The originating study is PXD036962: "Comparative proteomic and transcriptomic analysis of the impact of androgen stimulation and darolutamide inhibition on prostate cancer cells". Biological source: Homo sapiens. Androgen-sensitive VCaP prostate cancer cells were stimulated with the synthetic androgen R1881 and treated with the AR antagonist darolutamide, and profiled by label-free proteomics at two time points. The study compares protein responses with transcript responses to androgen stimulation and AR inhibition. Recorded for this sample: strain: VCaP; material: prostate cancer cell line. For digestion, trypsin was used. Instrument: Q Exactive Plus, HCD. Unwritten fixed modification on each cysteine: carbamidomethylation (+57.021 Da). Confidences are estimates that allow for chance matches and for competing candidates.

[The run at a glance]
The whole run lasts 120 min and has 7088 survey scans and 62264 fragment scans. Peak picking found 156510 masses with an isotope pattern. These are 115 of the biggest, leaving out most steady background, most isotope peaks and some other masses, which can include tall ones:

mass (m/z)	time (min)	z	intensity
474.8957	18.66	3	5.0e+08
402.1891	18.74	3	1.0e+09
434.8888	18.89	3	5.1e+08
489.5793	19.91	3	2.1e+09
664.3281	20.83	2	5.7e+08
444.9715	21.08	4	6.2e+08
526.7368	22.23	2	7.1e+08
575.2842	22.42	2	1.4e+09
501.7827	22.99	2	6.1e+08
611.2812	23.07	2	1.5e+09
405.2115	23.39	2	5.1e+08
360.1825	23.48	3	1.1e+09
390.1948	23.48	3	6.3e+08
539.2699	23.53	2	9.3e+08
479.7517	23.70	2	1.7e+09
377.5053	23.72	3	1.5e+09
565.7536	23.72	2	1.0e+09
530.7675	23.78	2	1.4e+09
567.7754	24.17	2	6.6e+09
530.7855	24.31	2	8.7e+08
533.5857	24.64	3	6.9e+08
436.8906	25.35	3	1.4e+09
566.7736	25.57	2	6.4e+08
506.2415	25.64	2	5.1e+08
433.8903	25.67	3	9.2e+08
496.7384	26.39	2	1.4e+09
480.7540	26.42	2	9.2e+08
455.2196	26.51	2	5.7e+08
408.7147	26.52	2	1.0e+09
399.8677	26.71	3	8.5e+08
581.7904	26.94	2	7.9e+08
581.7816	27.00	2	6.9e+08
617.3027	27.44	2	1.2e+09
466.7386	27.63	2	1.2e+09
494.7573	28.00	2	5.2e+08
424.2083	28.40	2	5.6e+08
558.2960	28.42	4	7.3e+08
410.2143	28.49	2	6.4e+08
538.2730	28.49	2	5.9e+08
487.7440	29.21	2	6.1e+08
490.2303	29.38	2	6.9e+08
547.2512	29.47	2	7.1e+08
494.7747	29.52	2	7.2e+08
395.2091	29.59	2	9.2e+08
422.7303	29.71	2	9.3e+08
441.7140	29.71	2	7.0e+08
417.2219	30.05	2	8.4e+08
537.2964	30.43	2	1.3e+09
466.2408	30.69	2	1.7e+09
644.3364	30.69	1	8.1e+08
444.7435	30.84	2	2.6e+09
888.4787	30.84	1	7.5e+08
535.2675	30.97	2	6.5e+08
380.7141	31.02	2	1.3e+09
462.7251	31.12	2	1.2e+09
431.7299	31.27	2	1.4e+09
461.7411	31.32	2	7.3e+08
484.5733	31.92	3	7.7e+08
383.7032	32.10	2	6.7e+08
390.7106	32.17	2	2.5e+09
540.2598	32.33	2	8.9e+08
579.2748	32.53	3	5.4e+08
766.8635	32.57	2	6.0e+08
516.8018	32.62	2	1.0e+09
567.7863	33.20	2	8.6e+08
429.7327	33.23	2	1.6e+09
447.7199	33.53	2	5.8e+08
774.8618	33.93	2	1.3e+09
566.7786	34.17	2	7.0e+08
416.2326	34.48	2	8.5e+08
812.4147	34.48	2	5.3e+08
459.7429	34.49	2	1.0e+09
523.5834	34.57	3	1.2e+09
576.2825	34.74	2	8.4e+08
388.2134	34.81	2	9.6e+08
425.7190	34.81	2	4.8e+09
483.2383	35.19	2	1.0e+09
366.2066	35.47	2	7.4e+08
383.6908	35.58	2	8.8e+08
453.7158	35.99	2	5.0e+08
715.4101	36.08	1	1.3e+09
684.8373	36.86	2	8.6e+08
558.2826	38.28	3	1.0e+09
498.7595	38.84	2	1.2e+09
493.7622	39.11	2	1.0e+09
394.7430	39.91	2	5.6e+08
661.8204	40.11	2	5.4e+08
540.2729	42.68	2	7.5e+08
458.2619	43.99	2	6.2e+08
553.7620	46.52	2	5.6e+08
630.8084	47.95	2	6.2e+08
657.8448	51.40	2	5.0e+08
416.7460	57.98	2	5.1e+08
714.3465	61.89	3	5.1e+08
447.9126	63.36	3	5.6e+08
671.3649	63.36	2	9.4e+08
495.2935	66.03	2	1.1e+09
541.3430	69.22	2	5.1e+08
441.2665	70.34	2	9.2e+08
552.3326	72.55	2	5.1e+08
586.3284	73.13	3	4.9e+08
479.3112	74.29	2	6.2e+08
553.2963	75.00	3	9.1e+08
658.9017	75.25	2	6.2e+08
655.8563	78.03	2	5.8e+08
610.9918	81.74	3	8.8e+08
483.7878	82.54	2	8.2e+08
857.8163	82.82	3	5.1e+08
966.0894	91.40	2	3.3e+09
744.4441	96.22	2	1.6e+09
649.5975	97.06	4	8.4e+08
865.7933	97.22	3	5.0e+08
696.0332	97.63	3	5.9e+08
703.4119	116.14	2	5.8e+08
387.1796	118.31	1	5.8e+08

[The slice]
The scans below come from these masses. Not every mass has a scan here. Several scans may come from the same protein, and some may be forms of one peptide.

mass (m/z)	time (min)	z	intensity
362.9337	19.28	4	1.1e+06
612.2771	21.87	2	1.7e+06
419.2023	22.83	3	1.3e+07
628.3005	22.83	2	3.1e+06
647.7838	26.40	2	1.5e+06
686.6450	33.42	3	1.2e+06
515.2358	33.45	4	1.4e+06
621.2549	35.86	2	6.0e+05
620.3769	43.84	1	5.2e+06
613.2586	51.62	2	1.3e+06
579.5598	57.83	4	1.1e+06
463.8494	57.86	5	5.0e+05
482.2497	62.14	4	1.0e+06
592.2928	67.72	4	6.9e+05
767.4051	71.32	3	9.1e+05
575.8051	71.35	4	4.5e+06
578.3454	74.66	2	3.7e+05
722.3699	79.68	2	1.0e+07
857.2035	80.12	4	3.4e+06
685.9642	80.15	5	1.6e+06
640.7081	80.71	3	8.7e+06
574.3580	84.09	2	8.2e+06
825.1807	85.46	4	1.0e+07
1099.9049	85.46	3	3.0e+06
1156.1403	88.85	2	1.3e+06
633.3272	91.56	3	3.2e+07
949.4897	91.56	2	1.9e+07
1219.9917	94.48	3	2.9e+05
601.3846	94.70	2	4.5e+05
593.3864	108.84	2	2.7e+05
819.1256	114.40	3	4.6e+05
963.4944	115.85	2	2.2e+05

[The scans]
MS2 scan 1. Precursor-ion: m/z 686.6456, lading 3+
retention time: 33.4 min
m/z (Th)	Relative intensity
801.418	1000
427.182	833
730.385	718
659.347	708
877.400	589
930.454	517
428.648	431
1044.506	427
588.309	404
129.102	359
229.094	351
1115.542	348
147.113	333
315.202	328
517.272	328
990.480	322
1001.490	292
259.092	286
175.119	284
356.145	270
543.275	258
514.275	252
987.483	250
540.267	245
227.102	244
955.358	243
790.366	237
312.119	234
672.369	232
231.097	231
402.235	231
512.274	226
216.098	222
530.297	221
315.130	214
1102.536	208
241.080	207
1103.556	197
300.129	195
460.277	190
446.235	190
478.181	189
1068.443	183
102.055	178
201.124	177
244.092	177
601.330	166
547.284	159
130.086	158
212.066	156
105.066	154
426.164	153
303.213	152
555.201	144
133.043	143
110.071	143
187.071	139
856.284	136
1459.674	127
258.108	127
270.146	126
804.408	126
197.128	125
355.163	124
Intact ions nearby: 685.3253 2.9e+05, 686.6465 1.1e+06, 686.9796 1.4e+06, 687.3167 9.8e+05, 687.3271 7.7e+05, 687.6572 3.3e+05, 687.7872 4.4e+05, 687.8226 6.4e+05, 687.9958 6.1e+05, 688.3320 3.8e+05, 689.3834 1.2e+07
Best match: CGQEEHDVLLSNEEDRK - near certain, 99%
Explained peaks: y11(2+) = 659.35, y7 = 877.40, b7(2+) = 428.65, y1-H2O = 129.10, y1 = 147.11, y8 = 990.48, y9-H2O(2+) = 543.28, b8 = 955.36, y6 = 790.37, internal GQE = 315.13, y9 = 1103.56, b8(2+) = 478.18, b9 = 1068.44, Imm-E = 102.06, y4 = 547.28, y1-NH3 = 130.09, y2 = 303.21, a1 = 133.04, Imm-H = 110.07, b7 = 856.28
Looks chimeric with: EEAGGEAAAAAAAER (2+, m/z 687.32): y1 = 175.12, b2 = 259.09, y4 = 446.24, y5 = 517.27, y6 = 588.31, y8 = 730.39, y9 = 801.42, y11 = 987.48, y12 = 1044.51, y13 = 1115.54

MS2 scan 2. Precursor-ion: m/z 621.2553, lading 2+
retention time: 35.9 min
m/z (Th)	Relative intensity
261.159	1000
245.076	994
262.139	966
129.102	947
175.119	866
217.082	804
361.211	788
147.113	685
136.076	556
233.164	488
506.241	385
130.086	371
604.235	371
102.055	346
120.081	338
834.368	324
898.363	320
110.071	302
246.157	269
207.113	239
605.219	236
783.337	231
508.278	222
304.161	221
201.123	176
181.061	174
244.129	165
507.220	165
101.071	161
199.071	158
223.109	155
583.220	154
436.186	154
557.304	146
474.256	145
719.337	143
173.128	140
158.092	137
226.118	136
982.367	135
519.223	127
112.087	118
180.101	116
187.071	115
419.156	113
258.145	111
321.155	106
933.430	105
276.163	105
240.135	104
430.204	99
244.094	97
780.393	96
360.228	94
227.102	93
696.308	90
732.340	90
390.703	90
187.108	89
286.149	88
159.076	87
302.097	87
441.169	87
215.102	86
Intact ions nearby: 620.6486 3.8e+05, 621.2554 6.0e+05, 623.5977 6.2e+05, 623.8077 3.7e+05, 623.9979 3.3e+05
Best match: DEVDSLM[+15.9949]CEK - near certain, 99%
Explained peaks: b2 = 245.08, y1-H2O = 129.10, a2 = 217.08, y1 = 147.11, y1-NH3 = 130.09, Imm-E = 102.06, y7-CH4SO = 834.37, y7 = 898.36, y6 = 783.34, y4 = 583.22, y3 = 436.19, y6-CH4SO = 719.34, y4-CH4SO = 519.22, y3-NH3 = 419.16, y2-H2O = 258.15, y8-CH4SO = 933.43, y5 = 696.31

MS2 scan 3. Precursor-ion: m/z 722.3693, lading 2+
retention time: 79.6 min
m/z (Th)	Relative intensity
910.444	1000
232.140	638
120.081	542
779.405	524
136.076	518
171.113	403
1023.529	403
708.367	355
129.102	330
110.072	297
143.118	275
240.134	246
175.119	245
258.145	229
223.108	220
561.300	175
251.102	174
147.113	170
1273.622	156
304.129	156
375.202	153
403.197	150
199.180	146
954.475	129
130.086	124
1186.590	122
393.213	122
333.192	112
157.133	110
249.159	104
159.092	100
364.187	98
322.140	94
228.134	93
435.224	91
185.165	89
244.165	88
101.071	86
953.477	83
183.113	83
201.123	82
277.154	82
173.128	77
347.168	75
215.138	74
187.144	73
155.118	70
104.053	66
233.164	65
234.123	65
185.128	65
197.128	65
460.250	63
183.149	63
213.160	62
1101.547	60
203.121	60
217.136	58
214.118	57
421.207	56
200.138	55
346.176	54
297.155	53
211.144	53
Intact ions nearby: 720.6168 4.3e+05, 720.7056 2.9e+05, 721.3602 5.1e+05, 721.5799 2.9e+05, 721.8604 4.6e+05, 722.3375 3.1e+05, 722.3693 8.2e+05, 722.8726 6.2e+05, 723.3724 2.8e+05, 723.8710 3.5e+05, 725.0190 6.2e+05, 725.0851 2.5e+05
Best match: VASYIMAFTLDGR - near certain, 99%
Explained peaks: y8 = 910.44, y2 = 232.14, Imm-F = 120.08, y7 = 779.41, Imm-Y = 136.08, b2 = 171.11, y9 = 1023.53, y6 = 708.37, a2 = 143.12, b3-H2O = 240.13, y1 = 175.12, b3 = 258.15, internal SY-CO = 223.11, y5 = 561.30, internal SY = 251.10, y11 = 1273.62, internal ASY-H2O = 304.13, b4-H2O = 403.20, y10 = 1186.59, a4 = 393.21, internal YI-CO = 249.16, internal SYI = 364.19, internal ASY = 322.14, internal ASYI = 435.22, internal YI = 277.15, y3 = 347.17, internal TL = 215.14, internal TL-CO = 187.14, Imm-M = 104.05, internal TL-H2O = 197.13, y4 = 460.25, b4 = 421.21, y6-NH3(2+) = 346.18

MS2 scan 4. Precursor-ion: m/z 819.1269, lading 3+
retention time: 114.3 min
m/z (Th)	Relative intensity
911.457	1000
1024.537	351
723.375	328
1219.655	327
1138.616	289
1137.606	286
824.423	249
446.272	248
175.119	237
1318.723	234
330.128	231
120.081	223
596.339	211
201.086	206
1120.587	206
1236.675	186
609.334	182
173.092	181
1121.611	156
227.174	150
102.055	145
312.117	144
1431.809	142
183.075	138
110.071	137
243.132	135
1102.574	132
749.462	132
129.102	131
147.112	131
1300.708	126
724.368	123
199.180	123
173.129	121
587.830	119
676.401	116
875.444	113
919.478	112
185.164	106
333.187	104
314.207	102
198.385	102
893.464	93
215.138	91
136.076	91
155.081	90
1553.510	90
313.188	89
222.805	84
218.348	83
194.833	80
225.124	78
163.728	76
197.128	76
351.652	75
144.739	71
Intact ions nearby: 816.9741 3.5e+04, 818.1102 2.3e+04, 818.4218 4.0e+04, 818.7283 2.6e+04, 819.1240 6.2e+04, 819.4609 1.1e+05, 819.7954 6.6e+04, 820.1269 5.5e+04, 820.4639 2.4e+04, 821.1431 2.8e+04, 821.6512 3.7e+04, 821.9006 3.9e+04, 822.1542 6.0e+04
Best match: EAELSLLLHNVVLLSTNYLGTR - very likely, 95%
Explained peaks: y8 = 911.46, y9 = 1024.54, y6 = 723.38, b11 = 1219.66, y10 13C = 1138.62, y10 = 1137.61, y7 = 824.42, y4 = 446.27, y1 = 175.12, b12 = 1318.72, b3 = 330.13, b2 = 201.09, b10 = 1120.59, y11 = 1236.68, y5 = 609.33, a2 = 173.09, internal LL = 227.17, a1 = 102.06, b3-H2O = 312.12, b13 = 1431.81, b2-H2O = 183.08, Imm-H = 110.07, internal EL = 243.13, b10-H2O = 1102.57, b12-H2O = 1300.71, internal LL-CO = 199.18, y3 = 333.19, internal LSL = 314.21, internal EL-CO = 215.14, Imm-Y = 136.08, internal NVV = 313.19, internal EL-H2O = 225.12

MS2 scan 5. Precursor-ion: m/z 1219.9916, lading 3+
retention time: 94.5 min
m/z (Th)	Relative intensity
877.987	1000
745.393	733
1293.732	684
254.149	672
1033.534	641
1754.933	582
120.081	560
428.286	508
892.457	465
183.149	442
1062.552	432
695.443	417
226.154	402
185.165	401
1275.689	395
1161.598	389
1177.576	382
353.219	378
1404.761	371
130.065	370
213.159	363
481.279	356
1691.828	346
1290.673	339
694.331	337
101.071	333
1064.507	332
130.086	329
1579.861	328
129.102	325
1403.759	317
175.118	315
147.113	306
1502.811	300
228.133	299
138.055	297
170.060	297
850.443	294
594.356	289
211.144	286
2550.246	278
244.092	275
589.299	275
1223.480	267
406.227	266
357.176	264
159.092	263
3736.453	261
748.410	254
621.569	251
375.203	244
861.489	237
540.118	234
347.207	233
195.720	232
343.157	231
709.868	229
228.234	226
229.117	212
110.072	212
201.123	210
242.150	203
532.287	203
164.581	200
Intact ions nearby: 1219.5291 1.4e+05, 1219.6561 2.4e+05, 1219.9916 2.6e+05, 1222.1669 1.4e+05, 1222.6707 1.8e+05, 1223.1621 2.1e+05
Best match: IGGQGSGHVVAVDLQAMAPLPGVVQIQGDITQLSTAK at M+2 - very likely, 90%
Explained peaks: y17(2+) = 877.99, b16(2+) = 745.39, internal PGV = 254.15, y10 = 1033.53, y17 = 1754.93, b10 = 892.46, b12 = 1062.55, y11 = 1161.60, b13 = 1177.58, internal PGVV = 353.22, b18 = 1691.83, b14 = 1290.67, b8 = 694.33, Imm-Q = 101.07, y1-NH3 = 130.09, y1-H2O = 129.10, y1 = 147.11, b3 = 228.13, internal PGVVQI = 594.36, b13(2+) = 589.30, y4 = 406.23, internal DLQ = 357.18, y7 = 748.41, y8 = 861.49, b15(2+) = 709.87, Imm-H = 110.07, y2-NH3 = 201.12

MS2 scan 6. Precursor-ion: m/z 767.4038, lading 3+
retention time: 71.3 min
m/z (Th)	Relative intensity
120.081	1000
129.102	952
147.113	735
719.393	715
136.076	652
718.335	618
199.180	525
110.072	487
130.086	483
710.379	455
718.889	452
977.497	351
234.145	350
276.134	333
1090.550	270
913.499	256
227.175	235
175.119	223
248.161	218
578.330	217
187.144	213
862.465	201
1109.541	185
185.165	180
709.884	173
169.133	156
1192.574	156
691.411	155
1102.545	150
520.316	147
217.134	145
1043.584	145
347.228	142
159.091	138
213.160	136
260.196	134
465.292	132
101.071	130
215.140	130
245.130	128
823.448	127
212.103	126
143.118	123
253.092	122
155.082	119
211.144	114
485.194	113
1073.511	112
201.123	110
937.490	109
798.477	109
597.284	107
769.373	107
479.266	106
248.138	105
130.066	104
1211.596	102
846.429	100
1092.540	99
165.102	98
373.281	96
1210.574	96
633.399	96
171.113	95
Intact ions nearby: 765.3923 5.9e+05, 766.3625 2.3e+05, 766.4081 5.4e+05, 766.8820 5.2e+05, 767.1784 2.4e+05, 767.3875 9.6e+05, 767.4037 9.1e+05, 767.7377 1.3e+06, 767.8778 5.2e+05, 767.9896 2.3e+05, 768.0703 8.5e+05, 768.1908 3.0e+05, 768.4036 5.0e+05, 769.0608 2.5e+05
Best match: LLDHVLIEMGYGLKPSGQDSK - very likely, 90%
Explained peaks: y1-H2O = 129.10, y1 = 147.11, b13-H2O(2+) 13C = 719.39, Imm-Y = 136.08, y7 = 718.34, a2 = 199.18, Imm-H = 110.07, y1-NH3 = 130.09, b13-H2O(2+) = 718.89, y2 = 234.15, b2 = 227.18, b5 = 578.33, b6 = 691.41, Imm-Q = 101.07, b4 = 479.27, y8 = 846.43
Looks chimeric with: IITHPNFNGNTLDNDIM[+15.9949]LIK (3+, m/z 767.06): y2 = 260.20, y3 = 373.28, y4 = 520.32, y5 = 633.40, b7 = 823.45, y7 = 862.47, b8 = 937.49, y8 = 977.50

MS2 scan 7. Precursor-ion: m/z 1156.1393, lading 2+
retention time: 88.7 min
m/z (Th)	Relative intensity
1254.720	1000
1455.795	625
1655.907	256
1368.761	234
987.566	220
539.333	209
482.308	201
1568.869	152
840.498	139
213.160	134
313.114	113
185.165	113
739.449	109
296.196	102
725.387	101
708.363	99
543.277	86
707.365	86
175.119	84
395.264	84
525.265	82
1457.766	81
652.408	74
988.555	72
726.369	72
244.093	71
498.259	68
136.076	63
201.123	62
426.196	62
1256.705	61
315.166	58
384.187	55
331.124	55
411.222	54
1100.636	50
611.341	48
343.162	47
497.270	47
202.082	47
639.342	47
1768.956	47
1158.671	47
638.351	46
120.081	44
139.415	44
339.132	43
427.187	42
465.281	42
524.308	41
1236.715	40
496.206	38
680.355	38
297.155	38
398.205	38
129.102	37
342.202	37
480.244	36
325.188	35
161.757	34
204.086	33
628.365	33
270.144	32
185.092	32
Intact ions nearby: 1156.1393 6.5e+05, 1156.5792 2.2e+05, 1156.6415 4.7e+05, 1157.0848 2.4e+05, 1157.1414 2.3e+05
Best match: LVENSLSISNPGLFTSLGPPLR - near certain, 99%
Explained peaks: y12 = 1254.72, y14 = 1455.80, y16 = 1655.91, y13 = 1368.76, y9 = 987.57, y5 = 539.33, y4 = 482.31, y15 = 1568.87, y8 = 840.50, b2 = 213.16, internal ENS-H2O = 313.11, a2 = 185.17, y7 = 739.45, b7-H2O = 725.39, b5 = 543.28, y1 = 175.12, b5-H2O = 525.27, y6 = 652.41, b7-NH3 = 726.37, internal EN = 244.09, internal SL = 201.12, internal NSL = 315.17, internal ENS = 331.12, y10 = 1100.64, internal VEN = 343.16, internal NS = 202.08, b6-H2O = 638.35, Imm-F = 120.08, y4-NH3 = 465.28, y12-H2O = 1236.72, internal NSL-H2O = 297.16, b3 = 342.20

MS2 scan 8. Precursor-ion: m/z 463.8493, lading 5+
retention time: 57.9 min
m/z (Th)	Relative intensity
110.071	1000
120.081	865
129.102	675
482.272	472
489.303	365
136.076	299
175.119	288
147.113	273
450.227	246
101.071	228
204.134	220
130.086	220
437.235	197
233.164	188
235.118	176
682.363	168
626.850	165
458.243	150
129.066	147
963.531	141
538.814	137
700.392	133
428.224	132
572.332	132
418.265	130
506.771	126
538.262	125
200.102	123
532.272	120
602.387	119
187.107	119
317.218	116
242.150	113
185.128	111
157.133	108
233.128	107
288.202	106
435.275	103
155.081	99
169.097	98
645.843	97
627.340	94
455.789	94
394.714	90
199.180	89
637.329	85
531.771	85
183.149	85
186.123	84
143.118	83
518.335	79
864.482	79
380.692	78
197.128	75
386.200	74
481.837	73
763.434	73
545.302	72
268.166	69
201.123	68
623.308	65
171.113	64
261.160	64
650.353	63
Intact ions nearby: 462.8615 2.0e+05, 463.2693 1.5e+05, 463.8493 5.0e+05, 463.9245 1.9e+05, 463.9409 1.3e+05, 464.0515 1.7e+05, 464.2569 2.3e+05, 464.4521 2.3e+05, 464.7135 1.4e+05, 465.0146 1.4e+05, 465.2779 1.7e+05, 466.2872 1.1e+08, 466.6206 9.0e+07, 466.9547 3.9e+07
Best match: SPLHHAQQLQLFSQQHFLR - near certain, 99%
Explained peaks: Imm-H = 110.07, Imm-F = 120.08, y1 = 175.12, b8(2+) = 450.23, Imm-Q = 101.07, y7(2+) = 458.24, y5 = 700.39, y4 = 572.33, b9(2+) = 506.77, y2 = 288.20, y3 = 435.28, b11(2+) = 627.34, y8(2+) = 531.77, b7(2+) = 386.20

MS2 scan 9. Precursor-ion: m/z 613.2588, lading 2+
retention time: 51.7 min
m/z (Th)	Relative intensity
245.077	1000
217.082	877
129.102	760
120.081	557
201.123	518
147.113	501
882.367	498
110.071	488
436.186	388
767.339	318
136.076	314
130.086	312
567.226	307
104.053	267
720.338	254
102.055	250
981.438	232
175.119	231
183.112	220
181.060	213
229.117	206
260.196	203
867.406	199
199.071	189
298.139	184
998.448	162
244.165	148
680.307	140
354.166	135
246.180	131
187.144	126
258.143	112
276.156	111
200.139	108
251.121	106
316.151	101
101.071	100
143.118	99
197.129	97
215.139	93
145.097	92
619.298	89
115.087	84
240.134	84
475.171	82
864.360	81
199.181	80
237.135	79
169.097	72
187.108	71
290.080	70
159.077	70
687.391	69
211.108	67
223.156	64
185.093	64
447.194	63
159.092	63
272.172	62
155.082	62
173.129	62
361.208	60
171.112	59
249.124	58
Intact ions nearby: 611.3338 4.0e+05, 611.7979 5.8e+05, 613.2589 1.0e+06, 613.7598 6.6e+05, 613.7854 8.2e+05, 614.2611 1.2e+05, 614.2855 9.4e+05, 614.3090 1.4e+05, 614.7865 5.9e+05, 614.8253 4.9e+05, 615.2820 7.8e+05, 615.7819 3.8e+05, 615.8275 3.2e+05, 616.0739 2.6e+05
Against scan 2, this peptide measures about 15.99 Da lighter. The peaks in common include scan 2's b2, y1 and y3. Shifted by that mass: scan 2's y4 to 567.23, y5 to 680.31, y6 to 767.34, y7 to 882.37.
Best match: DEVDSLMCEK - near certain, 99%
Explained peaks: b2 = 245.08, a2 = 217.08, y1-H2O = 129.10, internal SL = 201.12, y1 = 147.11, y7 = 882.37, y3 = 436.19, y6 = 767.34, y1-NH3 = 130.09, y4 = 567.23, Imm-M = 104.05, Imm-E = 102.06, y8 = 981.44, internal SL-H2O = 183.11, y5 = 680.31, y2-H2O = 258.14, y2 = 276.16, a3 = 316.15, y7-H2O = 864.36, internal CE = 290.08, internal DSLM = 447.19, internal SL-CO = 173.13
Looks chimeric with: EVMFTEEDVK (2+, m/z 613.78): b2 = 229.12, y2 = 246.18, y3 = 361.21, y6 = 720.34, y7 = 867.41, y8 = 998.45

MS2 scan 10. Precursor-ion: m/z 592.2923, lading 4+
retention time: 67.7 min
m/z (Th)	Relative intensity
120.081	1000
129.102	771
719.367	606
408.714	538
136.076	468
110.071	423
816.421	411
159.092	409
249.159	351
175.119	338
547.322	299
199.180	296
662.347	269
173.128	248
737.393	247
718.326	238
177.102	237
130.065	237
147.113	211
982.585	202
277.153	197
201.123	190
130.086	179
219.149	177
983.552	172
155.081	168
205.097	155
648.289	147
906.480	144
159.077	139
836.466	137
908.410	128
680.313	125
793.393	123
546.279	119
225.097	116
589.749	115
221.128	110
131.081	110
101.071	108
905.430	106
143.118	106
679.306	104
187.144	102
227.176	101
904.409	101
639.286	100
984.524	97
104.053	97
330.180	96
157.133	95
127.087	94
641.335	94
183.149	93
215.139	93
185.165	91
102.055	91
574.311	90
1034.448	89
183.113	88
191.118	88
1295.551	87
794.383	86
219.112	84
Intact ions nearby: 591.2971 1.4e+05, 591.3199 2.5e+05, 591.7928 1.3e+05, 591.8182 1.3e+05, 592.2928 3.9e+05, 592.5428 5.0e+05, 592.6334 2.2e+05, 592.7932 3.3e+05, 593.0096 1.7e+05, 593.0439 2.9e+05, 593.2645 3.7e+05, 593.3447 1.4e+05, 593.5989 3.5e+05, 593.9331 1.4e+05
Best match: SHVHFWNWSGGVGVPGN[+0.9840]GTLTR - very likely, 90%
Explained peaks: Imm-F = 120.08, y7 = 719.37, y8(2+) = 408.71, Imm-H = 110.07, y8 = 816.42, Imm-W = 159.09, y1 = 175.12, y5 = 547.32, y6 = 662.35, b11(2+) = 648.29, b7 = 908.41, b2 = 225.10, b11-H2O(2+) = 639.29

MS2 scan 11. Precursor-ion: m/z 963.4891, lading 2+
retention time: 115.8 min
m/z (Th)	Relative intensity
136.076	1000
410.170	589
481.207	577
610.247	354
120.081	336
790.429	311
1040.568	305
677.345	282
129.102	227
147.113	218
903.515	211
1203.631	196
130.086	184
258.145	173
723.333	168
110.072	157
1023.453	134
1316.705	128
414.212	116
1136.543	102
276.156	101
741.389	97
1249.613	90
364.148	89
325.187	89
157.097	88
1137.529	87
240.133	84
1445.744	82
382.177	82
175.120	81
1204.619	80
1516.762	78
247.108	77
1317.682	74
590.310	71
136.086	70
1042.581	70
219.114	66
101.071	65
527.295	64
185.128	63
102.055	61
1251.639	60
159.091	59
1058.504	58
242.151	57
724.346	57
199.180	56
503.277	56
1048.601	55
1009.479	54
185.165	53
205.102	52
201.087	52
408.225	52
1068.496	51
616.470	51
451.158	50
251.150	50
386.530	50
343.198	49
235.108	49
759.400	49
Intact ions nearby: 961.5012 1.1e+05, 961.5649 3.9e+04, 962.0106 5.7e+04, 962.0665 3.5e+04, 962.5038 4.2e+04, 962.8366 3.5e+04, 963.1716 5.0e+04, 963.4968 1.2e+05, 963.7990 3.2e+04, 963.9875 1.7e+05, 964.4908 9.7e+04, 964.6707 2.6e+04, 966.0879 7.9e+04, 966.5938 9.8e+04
Best match: [+27.9949]-AFYAELYHIISSNLEK - very likely, 90%
Explained peaks: Imm-Y = 136.08, b3 = 410.17, b4 = 481.21, b5 = 610.25, Imm-F = 120.08, y7 = 790.43, y9 = 1040.57, y6 = 677.35, y1-H2O = 129.10, y1 = 147.11, y8 = 903.52, y10 = 1203.63, y1-NH3 = 130.09, y2-H2O = 258.15, b6 = 723.33, Imm-H = 110.07, b8 = 1023.45, y11 = 1316.71, internal LYH = 414.21, b9 = 1136.54, y2 = 276.16, b10 = 1249.61, internal YAE = 364.15, y12 = 1445.74, a3 = 382.18, b2 = 247.11, y5 = 590.31, a2 = 219.11, internal LYHI = 527.30, Imm-E = 102.06, y4 = 503.28, internal AE = 201.09, internal HI = 251.15, internal YA = 235.11

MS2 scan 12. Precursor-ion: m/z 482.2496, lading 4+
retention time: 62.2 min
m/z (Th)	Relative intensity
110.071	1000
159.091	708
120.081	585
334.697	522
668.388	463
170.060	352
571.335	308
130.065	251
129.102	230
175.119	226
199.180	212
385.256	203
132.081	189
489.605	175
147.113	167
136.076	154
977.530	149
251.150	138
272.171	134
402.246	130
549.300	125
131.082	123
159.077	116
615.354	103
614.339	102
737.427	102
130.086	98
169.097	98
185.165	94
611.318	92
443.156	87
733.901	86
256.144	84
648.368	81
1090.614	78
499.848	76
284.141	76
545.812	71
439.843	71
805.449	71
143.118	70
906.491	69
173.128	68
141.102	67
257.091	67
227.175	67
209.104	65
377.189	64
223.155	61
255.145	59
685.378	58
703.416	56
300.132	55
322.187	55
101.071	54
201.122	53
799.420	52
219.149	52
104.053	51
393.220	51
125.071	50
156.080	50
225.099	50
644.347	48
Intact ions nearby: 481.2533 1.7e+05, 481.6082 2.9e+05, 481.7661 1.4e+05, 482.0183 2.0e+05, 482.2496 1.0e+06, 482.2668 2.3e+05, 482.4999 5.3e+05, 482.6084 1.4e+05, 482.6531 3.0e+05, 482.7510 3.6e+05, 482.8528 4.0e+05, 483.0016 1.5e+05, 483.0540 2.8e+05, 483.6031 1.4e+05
Best match: WSADPAAHLATHPWLPR - near certain, 99%
Explained peaks: Imm-H = 110.07, Imm-W = 159.09, y5(2+) = 334.70, y5 = 668.39, y4 = 571.34, y1 = 175.12, y3 = 385.26, y13(3+) = 489.61, y8 = 977.53, internal HL = 251.15, y2 = 272.17, internal SA-CO = 131.08, internal SA = 159.08, y10(2+) = 614.34, internal PA = 169.10, y13(2+) = 733.90, internal PW-CO = 256.14, y9 = 1090.61, internal PW = 284.14, y9(2+) = 545.81, y6 = 805.45, y7 = 906.49, internal PA-CO = 141.10, internal AH = 209.10, internal HL-CO = 223.16, y2-NH3 = 255.15, y12(2+) = 685.38, internal AHL = 322.19

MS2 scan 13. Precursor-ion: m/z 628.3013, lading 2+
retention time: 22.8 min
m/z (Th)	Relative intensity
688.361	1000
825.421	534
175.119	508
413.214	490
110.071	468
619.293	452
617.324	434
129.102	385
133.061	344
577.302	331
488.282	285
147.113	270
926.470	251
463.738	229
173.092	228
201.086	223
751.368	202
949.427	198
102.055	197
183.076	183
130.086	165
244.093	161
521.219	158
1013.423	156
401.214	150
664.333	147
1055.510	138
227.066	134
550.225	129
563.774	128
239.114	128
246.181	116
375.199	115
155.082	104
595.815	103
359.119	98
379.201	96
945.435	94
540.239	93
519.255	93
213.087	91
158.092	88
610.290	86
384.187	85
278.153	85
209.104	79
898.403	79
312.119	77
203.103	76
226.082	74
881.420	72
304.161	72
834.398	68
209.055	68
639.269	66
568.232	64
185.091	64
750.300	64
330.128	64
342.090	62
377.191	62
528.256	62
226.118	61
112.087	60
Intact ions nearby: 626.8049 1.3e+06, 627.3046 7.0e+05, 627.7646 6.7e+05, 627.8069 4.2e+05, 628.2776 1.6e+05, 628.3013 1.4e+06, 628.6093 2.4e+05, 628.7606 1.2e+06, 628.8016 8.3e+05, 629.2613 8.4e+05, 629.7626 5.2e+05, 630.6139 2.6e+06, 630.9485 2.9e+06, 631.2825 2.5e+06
Best match: EGPEEEPLAER - very likely, 90%
Explained peaks: y1 = 175.12, y7-H2O(2+) = 413.21, prec-H2O(2+) = 619.29, y4 = 488.28, a1 = 102.06, y10(2+) = 563.77, y3 = 375.20, y1-NH3 = 158.09, y2 = 304.16, b7-H2O = 750.30, Imm-R-NH3 = 112.09

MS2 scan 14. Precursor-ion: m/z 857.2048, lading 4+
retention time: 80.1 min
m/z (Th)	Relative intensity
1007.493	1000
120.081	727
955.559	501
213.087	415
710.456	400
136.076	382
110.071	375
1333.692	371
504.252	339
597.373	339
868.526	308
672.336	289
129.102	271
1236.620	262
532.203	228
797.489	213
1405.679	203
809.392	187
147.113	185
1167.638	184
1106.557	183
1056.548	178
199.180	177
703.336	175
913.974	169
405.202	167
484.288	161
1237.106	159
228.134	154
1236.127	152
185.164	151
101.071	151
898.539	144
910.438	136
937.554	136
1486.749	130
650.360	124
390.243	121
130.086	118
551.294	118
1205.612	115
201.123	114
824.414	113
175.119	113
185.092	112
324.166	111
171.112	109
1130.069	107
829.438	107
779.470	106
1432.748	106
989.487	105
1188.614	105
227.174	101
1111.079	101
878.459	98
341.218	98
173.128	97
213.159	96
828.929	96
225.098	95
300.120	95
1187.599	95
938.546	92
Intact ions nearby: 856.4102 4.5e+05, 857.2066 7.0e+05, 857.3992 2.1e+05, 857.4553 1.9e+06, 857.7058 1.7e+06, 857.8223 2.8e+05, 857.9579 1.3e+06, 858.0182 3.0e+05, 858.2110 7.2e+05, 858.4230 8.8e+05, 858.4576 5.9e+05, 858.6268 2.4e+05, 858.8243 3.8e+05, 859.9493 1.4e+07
Best match: KGANLLLSASPDFGDIAVSHVGAVVPTHGFSSFK - near certain, 99%
Explained peaks: y9 = 1007.49, b3-H2O(2+) = 120.08, b10 = 955.56, internal PD = 213.09, b7 = 710.46, Imm-H = 110.07, y13 = 1333.69, y9(2+) = 504.25, b6 = 597.37, b9 = 868.53, y6 = 672.34, y1-H2O = 129.10, y24(2+) 13C = 1236.62, internal PDFGD = 532.20, b8 = 797.49, y7 = 809.39, y1 = 147.11, b12 = 1167.64, y10 = 1106.56, y21(2+) = 1056.55, internal LL-CO = 199.18, y18(2+) = 913.97, y7(2+) = 405.20, b5 = 484.29, internal NL = 228.13, y24(2+) = 1236.13, y8 = 910.44, b10-H2O = 937.55, b15 = 1486.75, b8-H2O(2+) = 390.24, y1-NH3 = 130.09, y11 = 1205.61, internal LS = 201.12, y24(3+) = 824.41, internal SP = 185.09, internal VSH = 324.17, internal AV = 171.11, y22(2+) = 1130.07, b8-H2O = 779.47, y14 = 1432.75, y9-H2O = 989.49, y11-NH3 = 1188.61, internal LL = 227.17, b23(2+) = 1111.08, y17(2+) = 878.46, internal NLL = 341.22, internal LS-CO = 173.13, y16(2+) = 828.93, internal SH = 225.10, internal SPD = 300.12, y23(2+) = 1187.60, b10-NH3 = 938.55

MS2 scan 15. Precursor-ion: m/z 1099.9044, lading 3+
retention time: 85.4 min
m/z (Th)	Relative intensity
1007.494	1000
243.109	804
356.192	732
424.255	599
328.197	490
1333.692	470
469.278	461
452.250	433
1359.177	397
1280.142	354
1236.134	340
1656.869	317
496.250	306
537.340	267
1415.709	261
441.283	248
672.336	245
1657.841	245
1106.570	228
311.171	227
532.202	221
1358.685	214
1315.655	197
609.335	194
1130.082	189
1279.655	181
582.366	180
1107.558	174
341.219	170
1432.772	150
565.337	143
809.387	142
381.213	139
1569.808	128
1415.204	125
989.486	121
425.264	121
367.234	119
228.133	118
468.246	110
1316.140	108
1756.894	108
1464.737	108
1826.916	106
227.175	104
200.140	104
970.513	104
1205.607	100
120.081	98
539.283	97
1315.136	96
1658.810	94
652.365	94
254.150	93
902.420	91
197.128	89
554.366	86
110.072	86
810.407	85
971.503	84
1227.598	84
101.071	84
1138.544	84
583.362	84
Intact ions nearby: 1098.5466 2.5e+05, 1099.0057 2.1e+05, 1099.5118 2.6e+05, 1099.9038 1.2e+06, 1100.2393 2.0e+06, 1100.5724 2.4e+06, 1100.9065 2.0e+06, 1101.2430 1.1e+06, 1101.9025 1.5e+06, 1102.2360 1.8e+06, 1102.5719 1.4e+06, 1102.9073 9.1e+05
Compared with scan 14, this peptide measures about 128.10 Da lighter. Recurring here: that scan's y6, y7, y9, y10, y13, y14, y22(2+) and y24(2+). Moved by the same mass: that scan's b5 to 356.19 (b4 here), b6 to 469.28 (b5 here), b7 to 582.37 (b6 here).
Best match: GANLLLSASPDFGDIAVSHVGAVVPTHGFSSFK - near certain, 99%
Explained peaks: y9 = 1007.49, b3 = 243.11, b4 = 356.19, a4 = 328.20, y13 = 1333.69, b5 = 469.28, b5-NH3 = 452.25, y24(2+) = 1236.13, y16 = 1656.87, b29(2+) = 1415.71, a5 = 441.28, y6 = 672.34, y10 = 1106.57, internal PDFGD = 532.20, b14 = 1358.69, y13-H2O = 1315.66, y22(2+) = 1130.08, y25(2+) = 1279.66, b6 = 582.37, internal NLL = 341.22, y14 = 1432.77, b6-NH3 = 565.34, y7 = 809.39, y3 = 381.21, y15 = 1569.81, y28(2+) = 1415.20, y9-H2O = 989.49, internal AVVP = 367.23, internal NL = 228.13, y4 = 468.25, internal LL = 227.18, internal NL-CO = 200.14, y19(2+) = 970.51, Imm-F = 120.08, y26(2+) = 1315.14, b7-NH3 = 652.37, internal VP = 197.13, a6 = 554.37, Imm-H = 110.07, y24-NH3(2+) = 1227.60, a2 = 101.07

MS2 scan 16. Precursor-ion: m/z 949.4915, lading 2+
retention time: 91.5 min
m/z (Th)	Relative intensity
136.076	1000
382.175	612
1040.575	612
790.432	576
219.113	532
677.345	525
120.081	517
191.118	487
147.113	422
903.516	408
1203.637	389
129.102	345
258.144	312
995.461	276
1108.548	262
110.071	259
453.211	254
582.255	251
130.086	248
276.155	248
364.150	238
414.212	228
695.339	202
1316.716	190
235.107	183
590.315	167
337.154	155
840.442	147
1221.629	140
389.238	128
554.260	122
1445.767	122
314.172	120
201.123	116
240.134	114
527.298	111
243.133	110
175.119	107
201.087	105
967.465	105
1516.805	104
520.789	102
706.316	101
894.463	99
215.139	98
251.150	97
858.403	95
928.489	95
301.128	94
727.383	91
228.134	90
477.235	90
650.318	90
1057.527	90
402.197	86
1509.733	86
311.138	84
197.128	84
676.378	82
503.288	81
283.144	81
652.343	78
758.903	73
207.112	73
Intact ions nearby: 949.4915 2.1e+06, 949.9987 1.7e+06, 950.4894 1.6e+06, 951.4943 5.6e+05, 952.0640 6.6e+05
Compared with scan 11, the neutral mass is about 28.00 Da lighter. Shared peaks include scan 11's y5, y6, y7, y8, y9, y10, y11 and y12. Moved by the same mass: scan 11's b2 to 219.11, b3 to 382.18, b4 to 453.21, b5 to 582.26, b6 to 695.34.
Best match: AFYAELYHIISSNLEK - near certain, 99%
Explained peaks: Imm-Y = 136.08, b3 = 382.18, y9 = 1040.58, y7 = 790.43, b2 = 219.11, y6 = 677.35, Imm-F = 120.08, a2 = 191.12, y1 = 147.11, y8 = 903.52, y10 = 1203.64, y1-H2O = 129.10, y2-H2O = 258.14, b8 = 995.46, b9 = 1108.55, Imm-H = 110.07, b4 = 453.21, b5 = 582.26, y1-NH3 = 130.09, y2 = 276.16, internal YAE = 364.15, internal LYH = 414.21, b6 = 695.34, y11 = 1316.72, internal YA = 235.11, y5 = 590.32, y14(2+) = 840.44, b10 = 1221.63, y3 = 389.24, a5 = 554.26, y12 = 1445.77, internal AEL = 314.17, internal IS = 201.12, internal LYHI = 527.30, internal EL = 243.13, internal AE = 201.09, a8 = 967.47, y13 = 1516.81, y9(2+) = 520.79, internal EL-CO = 215.14, internal HI = 251.15, b7 = 858.40, internal YH = 301.13, internal NL = 228.13, internal YAEL = 477.24, internal ISSN = 402.20, b13 = 1509.73, internal FY = 311.14, internal FY-CO = 283.14, y13(2+) = 758.90, internal YA-CO = 207.11

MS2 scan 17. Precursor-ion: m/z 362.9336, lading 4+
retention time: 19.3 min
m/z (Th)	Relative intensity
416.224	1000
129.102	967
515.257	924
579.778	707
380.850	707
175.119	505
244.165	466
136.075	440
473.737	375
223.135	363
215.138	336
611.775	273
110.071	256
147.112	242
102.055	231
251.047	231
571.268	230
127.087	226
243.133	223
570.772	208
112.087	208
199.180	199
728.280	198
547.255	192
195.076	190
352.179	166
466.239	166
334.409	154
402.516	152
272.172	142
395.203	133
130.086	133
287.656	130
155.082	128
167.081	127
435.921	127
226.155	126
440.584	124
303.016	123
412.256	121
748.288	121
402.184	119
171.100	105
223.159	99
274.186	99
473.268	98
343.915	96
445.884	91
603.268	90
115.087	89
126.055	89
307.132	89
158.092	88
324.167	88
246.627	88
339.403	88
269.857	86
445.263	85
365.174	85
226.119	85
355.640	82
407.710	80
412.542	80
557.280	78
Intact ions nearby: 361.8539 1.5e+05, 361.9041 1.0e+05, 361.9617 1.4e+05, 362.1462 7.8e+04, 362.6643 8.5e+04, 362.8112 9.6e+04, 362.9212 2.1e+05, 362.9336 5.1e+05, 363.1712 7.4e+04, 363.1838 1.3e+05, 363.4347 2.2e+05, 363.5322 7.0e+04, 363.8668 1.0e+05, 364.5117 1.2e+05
Best match: ILEM[+15.9949]DKEENRR - near certain, 99%
Explained peaks: y6(2+) = 416.22, y8-CH4SO(2+) = 515.26, y9-CH4SO(2+) = 579.78, y1 = 175.12, y7(2+) = 473.74, y3(2+) = 223.14, y9(2+) = 611.78, Imm-E = 102.06, Imm-R-NH3 = 112.09, a2 = 199.18, y8(2+) = 547.26, y5(2+) = 352.18, y4(2+) = 287.66, y10(3+) = 445.88, y9-NH3(2+) = 603.27, y1-NH3 = 158.09, y3 = 445.26, y8(3+) = 365.17, y6-NH3(2+) = 407.71, y4-NH3 = 557.28

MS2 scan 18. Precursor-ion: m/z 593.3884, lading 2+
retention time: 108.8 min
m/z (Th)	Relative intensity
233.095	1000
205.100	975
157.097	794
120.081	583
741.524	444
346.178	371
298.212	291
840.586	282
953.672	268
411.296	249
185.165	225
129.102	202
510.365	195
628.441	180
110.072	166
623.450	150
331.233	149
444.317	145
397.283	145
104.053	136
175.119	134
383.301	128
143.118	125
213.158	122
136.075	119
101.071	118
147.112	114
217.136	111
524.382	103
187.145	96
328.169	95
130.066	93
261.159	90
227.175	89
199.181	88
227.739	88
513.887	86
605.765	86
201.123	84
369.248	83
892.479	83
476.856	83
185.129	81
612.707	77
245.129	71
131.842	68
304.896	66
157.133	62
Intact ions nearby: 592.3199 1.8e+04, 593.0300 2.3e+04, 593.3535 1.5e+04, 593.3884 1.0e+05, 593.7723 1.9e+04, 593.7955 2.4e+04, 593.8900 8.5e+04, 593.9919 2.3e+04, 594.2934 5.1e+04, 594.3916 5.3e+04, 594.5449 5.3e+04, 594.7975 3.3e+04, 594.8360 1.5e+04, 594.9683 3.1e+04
Best match: TMLVLALLLAK - near certain, 99%
Explained peaks: b2 = 233.10, a2 = 205.10, y7 = 741.52, b3 = 346.18, internal LAL = 298.21, y8 = 840.59, y9 = 953.67, internal LALL = 411.30, internal LV-CO = 185.17, y1-H2O = 129.10, y6 = 628.44, y3 = 331.23, y4 = 444.32, internal LVLA = 397.28, Imm-M = 104.05, internal LV = 213.16, y1 = 147.11, internal ML-CO = 217.14, b3-H2O = 328.17, internal LL = 227.18, internal LL-CO = 199.18, y2-NH3 = 201.12, internal LA = 185.13, internal ML = 245.13, internal LA-CO = 157.13

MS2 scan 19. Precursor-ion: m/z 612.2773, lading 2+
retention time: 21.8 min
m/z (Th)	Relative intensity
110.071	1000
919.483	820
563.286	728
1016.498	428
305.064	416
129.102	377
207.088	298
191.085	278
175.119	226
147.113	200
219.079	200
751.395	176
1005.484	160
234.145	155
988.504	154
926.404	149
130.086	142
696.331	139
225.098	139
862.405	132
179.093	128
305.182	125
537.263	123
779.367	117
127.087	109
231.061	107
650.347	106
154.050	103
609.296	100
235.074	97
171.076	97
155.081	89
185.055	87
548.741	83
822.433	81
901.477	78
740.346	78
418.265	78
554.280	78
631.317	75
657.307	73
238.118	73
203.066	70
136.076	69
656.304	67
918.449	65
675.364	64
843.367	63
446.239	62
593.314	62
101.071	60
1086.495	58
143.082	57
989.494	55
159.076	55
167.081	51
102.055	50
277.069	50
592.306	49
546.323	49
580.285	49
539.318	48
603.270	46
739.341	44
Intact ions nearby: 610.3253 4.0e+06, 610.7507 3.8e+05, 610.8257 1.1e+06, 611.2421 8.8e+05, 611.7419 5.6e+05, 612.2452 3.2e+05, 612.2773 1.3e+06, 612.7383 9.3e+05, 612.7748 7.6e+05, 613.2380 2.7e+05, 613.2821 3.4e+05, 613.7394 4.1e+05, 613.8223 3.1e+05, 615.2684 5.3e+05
Best match: M[+15.9949]ASDQEQLASK - very likely, 90%
Explained peaks: y1-H2O = 129.10, a2 = 191.09, y1 = 147.11, b2 = 219.08, y9 = 1005.48, y2 = 234.15, y1-NH3 = 130.09, y3 = 305.18, b2-CH4SO = 155.08, y4 = 418.27, y8 = 918.45, y6 = 675.36, Imm-Q = 101.07, Imm-E = 102.06, y5 = 546.32, prec-CH4SO(2+) = 580.29, prec-H2O(2+) = 603.27

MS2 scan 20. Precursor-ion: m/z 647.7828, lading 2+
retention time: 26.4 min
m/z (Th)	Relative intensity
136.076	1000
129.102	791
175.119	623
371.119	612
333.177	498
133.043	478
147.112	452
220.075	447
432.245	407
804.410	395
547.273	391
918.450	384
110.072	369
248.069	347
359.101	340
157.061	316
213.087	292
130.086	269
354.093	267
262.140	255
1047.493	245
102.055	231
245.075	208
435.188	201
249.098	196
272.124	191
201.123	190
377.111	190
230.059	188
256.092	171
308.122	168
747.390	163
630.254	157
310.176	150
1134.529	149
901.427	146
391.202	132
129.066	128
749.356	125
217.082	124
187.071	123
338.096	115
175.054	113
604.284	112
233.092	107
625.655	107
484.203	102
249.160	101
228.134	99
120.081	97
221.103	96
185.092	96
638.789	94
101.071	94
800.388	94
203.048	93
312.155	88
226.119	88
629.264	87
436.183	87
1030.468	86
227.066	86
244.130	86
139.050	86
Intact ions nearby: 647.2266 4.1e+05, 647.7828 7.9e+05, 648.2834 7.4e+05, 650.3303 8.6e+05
Best match: CSENGTVDVADK - near certain, 99%
Explained peaks: y1-H2O = 129.10, y3 = 333.18, a1 = 133.04, y1 = 147.11, a2 = 220.08, y4 = 432.25, y8 = 804.41, y5 = 547.27, y9 = 918.45, b2 = 248.07, b3-H2O = 359.10, y1-NH3 = 130.09, y2 = 262.14, y10 = 1047.49, Imm-E = 102.06, internal TV = 201.12, b3 = 377.11, b2-H2O = 230.06, y7 = 747.39, y11 = 1134.53, y9-NH3 = 901.43, internal SE = 217.08, internal AD = 187.07, y10-NH3 = 1030.47, y2-H2O = 244.13

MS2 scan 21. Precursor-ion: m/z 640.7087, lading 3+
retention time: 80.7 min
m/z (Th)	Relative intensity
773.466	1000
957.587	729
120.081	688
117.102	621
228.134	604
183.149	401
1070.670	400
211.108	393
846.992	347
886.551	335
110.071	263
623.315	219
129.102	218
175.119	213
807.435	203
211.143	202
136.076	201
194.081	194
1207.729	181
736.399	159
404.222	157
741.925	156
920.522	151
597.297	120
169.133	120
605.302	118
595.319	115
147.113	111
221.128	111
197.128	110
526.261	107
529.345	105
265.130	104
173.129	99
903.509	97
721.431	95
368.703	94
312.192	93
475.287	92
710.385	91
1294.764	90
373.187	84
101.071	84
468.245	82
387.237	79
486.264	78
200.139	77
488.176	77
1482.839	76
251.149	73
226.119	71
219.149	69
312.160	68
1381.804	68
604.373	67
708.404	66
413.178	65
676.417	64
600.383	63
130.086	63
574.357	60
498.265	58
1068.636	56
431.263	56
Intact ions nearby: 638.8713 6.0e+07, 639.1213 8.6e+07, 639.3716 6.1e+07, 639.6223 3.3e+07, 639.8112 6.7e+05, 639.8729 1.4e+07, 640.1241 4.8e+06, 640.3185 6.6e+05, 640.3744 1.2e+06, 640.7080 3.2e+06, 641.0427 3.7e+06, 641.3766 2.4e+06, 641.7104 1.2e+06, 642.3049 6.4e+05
Best match: VQPITSSHLALPFQIIR - near certain, 99%
Explained peaks: y6 = 773.47, y8 = 957.59, Imm-F = 120.08, b2 = 228.13, internal PI-CO = 183.15, y9 = 1070.67, b2-NH3 = 211.11, y15(2+) = 846.99, y7 = 886.55, Imm-H = 110.07, internal PITSSH = 623.32, y1 = 175.12, internal PI = 211.14, y10 = 1207.73, y13(2+) = 741.93, y4 = 529.35, internal PIT = 312.19, y11 = 1294.76, internal PFQ = 373.19, Imm-Q = 101.07, y6(2+) = 387.24, a2 = 200.14, y13 = 1482.84, internal HL = 251.15, internal QP = 226.12, y12 = 1381.80, y10(2+) = 604.37, internal TSSH = 413.18, y5 = 676.42

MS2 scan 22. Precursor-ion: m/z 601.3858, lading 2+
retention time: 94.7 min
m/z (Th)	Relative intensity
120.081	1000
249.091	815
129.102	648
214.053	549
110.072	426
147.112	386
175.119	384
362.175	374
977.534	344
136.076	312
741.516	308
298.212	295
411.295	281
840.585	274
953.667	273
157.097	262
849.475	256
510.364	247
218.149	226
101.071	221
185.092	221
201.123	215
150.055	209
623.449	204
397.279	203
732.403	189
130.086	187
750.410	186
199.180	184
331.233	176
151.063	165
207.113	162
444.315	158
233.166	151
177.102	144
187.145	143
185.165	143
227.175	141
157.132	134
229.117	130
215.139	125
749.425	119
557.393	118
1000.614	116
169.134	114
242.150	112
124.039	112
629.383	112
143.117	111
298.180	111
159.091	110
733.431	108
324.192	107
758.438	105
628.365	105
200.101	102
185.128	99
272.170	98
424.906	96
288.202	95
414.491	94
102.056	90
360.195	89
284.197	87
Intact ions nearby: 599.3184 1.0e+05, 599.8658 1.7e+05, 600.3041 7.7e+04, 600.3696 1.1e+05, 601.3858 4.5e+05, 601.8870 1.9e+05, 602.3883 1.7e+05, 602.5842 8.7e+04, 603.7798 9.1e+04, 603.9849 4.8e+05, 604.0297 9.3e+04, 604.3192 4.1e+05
Relative to scan 18, this peptide measures about 15.99 Da heavier. Recurring here: that scan's y1, y3, y4, y7, y8 and y9. Shifted by that mass: scan 18's b2 to 249.09, b3 to 362.18.
Best match: TM[+15.9949]LVLALLLAK - near certain, 99%
Explained peaks: b2 = 249.09, y1-H2O = 129.10, y1 = 147.11, b3 = 362.18, y7 = 741.52, internal LAL = 298.21, internal LALL = 411.30, y8 = 840.59, y9 = 953.67, y2 = 218.15, b2-CH4SO = 185.09, y2-NH3 = 201.12, internal LVLA = 397.28, y1-NH3 = 130.09, y3 = 331.23, y4 = 444.32, y5 = 557.39, b7 = 758.44, internal M[+15.9949]LV = 360.20, internal VLA = 284.20

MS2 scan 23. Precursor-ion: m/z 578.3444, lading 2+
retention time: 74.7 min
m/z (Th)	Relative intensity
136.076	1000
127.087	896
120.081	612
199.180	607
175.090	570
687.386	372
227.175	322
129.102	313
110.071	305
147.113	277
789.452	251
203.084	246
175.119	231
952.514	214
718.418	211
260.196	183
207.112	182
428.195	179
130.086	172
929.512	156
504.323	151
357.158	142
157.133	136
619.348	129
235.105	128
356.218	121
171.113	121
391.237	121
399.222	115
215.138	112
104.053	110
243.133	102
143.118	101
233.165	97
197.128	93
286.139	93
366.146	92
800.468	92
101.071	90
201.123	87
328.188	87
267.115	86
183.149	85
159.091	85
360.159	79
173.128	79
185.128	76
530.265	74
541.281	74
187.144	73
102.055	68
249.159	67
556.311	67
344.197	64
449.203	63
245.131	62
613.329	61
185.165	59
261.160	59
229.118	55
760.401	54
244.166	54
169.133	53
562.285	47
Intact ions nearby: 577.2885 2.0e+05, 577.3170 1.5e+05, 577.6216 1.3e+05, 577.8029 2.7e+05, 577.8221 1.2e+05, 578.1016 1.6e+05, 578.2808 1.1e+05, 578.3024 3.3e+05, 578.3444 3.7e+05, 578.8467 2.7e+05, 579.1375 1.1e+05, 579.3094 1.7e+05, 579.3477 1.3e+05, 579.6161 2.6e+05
Best match: LLELPMQAIK - near certain, 99%
Explained peaks: a2 = 199.18, y6 = 687.39, b2 = 227.18, y1-H2O = 129.10, y1 = 147.11, y2 = 260.20, internal PMQA = 428.20, y1-NH3 = 130.09, y8 = 929.51, internal PMQ = 357.16, b3 = 356.22, Imm-M = 104.05, y7 = 800.47, Imm-Q = 101.07, internal PMQAI = 541.28, Imm-E = 102.06, y6(2+) = 344.20
Looks chimeric with: AMYAVDLMLK (2+, m/z 577.80): b2 = 203.08, b3 = 366.15, y3 = 391.24, y4 = 504.32, y5 = 619.35, y6 = 718.42, y7 = 789.45, y8 = 952.51

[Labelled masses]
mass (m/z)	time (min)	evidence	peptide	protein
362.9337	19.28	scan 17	ILEM[+15.9949]DKEENRR	ALKBH5
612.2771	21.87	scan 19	M[+15.9949]ASDQEQLASK	TNRC18
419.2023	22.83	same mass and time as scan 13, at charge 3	EGPEEEPLAER	TNRC18
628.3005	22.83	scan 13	EGPEEEPLAER	TNRC18
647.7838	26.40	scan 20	CSENGTVDVADK	TDRD1
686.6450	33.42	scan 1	CGQEEHDVLLSNEEDRK	TES
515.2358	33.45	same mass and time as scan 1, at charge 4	CGQEEHDVLLSNEEDRK	TES
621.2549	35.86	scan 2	DEVDSLM[+15.9949]CEK	PKN2
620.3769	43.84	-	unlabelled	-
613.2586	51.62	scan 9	DEVDSLMCEK	PKN2
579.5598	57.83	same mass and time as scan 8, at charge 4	SPLHHAQQLQLFSQQHFLR	TNRC18
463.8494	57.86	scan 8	SPLHHAQQLQLFSQQHFLR	TNRC18
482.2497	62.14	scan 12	WSADPAAHLATHPWLPR	TNRC18
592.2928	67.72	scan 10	SHVHFWNWSGGVGVPGN[+0.9840]GTLTR	EML3
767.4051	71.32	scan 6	LLDHVLIEMGYGLKPSGQDSK	TDRD1
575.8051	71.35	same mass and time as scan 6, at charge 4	LLDHVLIEMGYGLKPSGQDSK	TDRD1
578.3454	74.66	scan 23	LLELPMQAIK	TDRD1
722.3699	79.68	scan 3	VASYIMAFTLDGR	CANT1
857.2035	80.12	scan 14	KGANLLLSASPDFGDIAVSHVGAVVPTHGFSSFK	CANT1
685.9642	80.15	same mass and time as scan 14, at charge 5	KGANLLLSASPDFGDIAVSHVGAVVPTHGFSSFK	CANT1
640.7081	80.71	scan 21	VQPITSSHLALPFQIIR	TDRD1
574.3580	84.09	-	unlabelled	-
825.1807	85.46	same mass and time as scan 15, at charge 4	GANLLLSASPDFGDIAVSHVGAVVPTHGFSSFK	CANT1
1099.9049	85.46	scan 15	GANLLLSASPDFGDIAVSHVGAVVPTHGFSSFK	CANT1
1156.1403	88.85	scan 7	LVENSLSISNPGLFTSLGPPLR	TDRD1
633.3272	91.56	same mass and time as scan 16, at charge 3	AFYAELYHIISSNLEK	PSME2
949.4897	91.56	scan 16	AFYAELYHIISSNLEK	PSME2
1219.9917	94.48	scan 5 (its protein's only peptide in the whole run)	IGGQGSGHVVAVDLQAMAPLPGVVQIQGDITQLSTAK at M+2	FTSJ1 (rests on one peptide)
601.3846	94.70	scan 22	TM[+15.9949]LVLALLLAK	BID
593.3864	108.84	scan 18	TMLVLALLLAK	BID
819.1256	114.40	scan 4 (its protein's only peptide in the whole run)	EAELSLLLHNVVLLSTNYLGTR	LETMD1 (rests on one peptide)
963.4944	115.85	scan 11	[+27.9949]-AFYAELYHIISSNLEK	PSME2

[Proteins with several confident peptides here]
- Scans 3, 14 and 15: 3 peptides of Soluble calcium-activated nucleotidase 1 (CANT1, Q8WVQ1). These scans cover residues 315-348 and 370-382 of its 401 residues.
- Scans 6, 7, 20, 21 and 23: 5 peptides of Tudor domain-containing protein 1 (TDRD1, Q9BXT4). These scans cover residues 145-166, 435-455, 597-606, 1038-1054 and 1103-1114 of its 1180 residues.
- Scans 8, 12, 13 and 19: 4 peptides of Trinucleotide repeat-containing gene 18 protein (TNRC18, O15417). These scans cover residues 791-807, 891-909, 1146-1156 and 1619-1629 of its 2968 residues.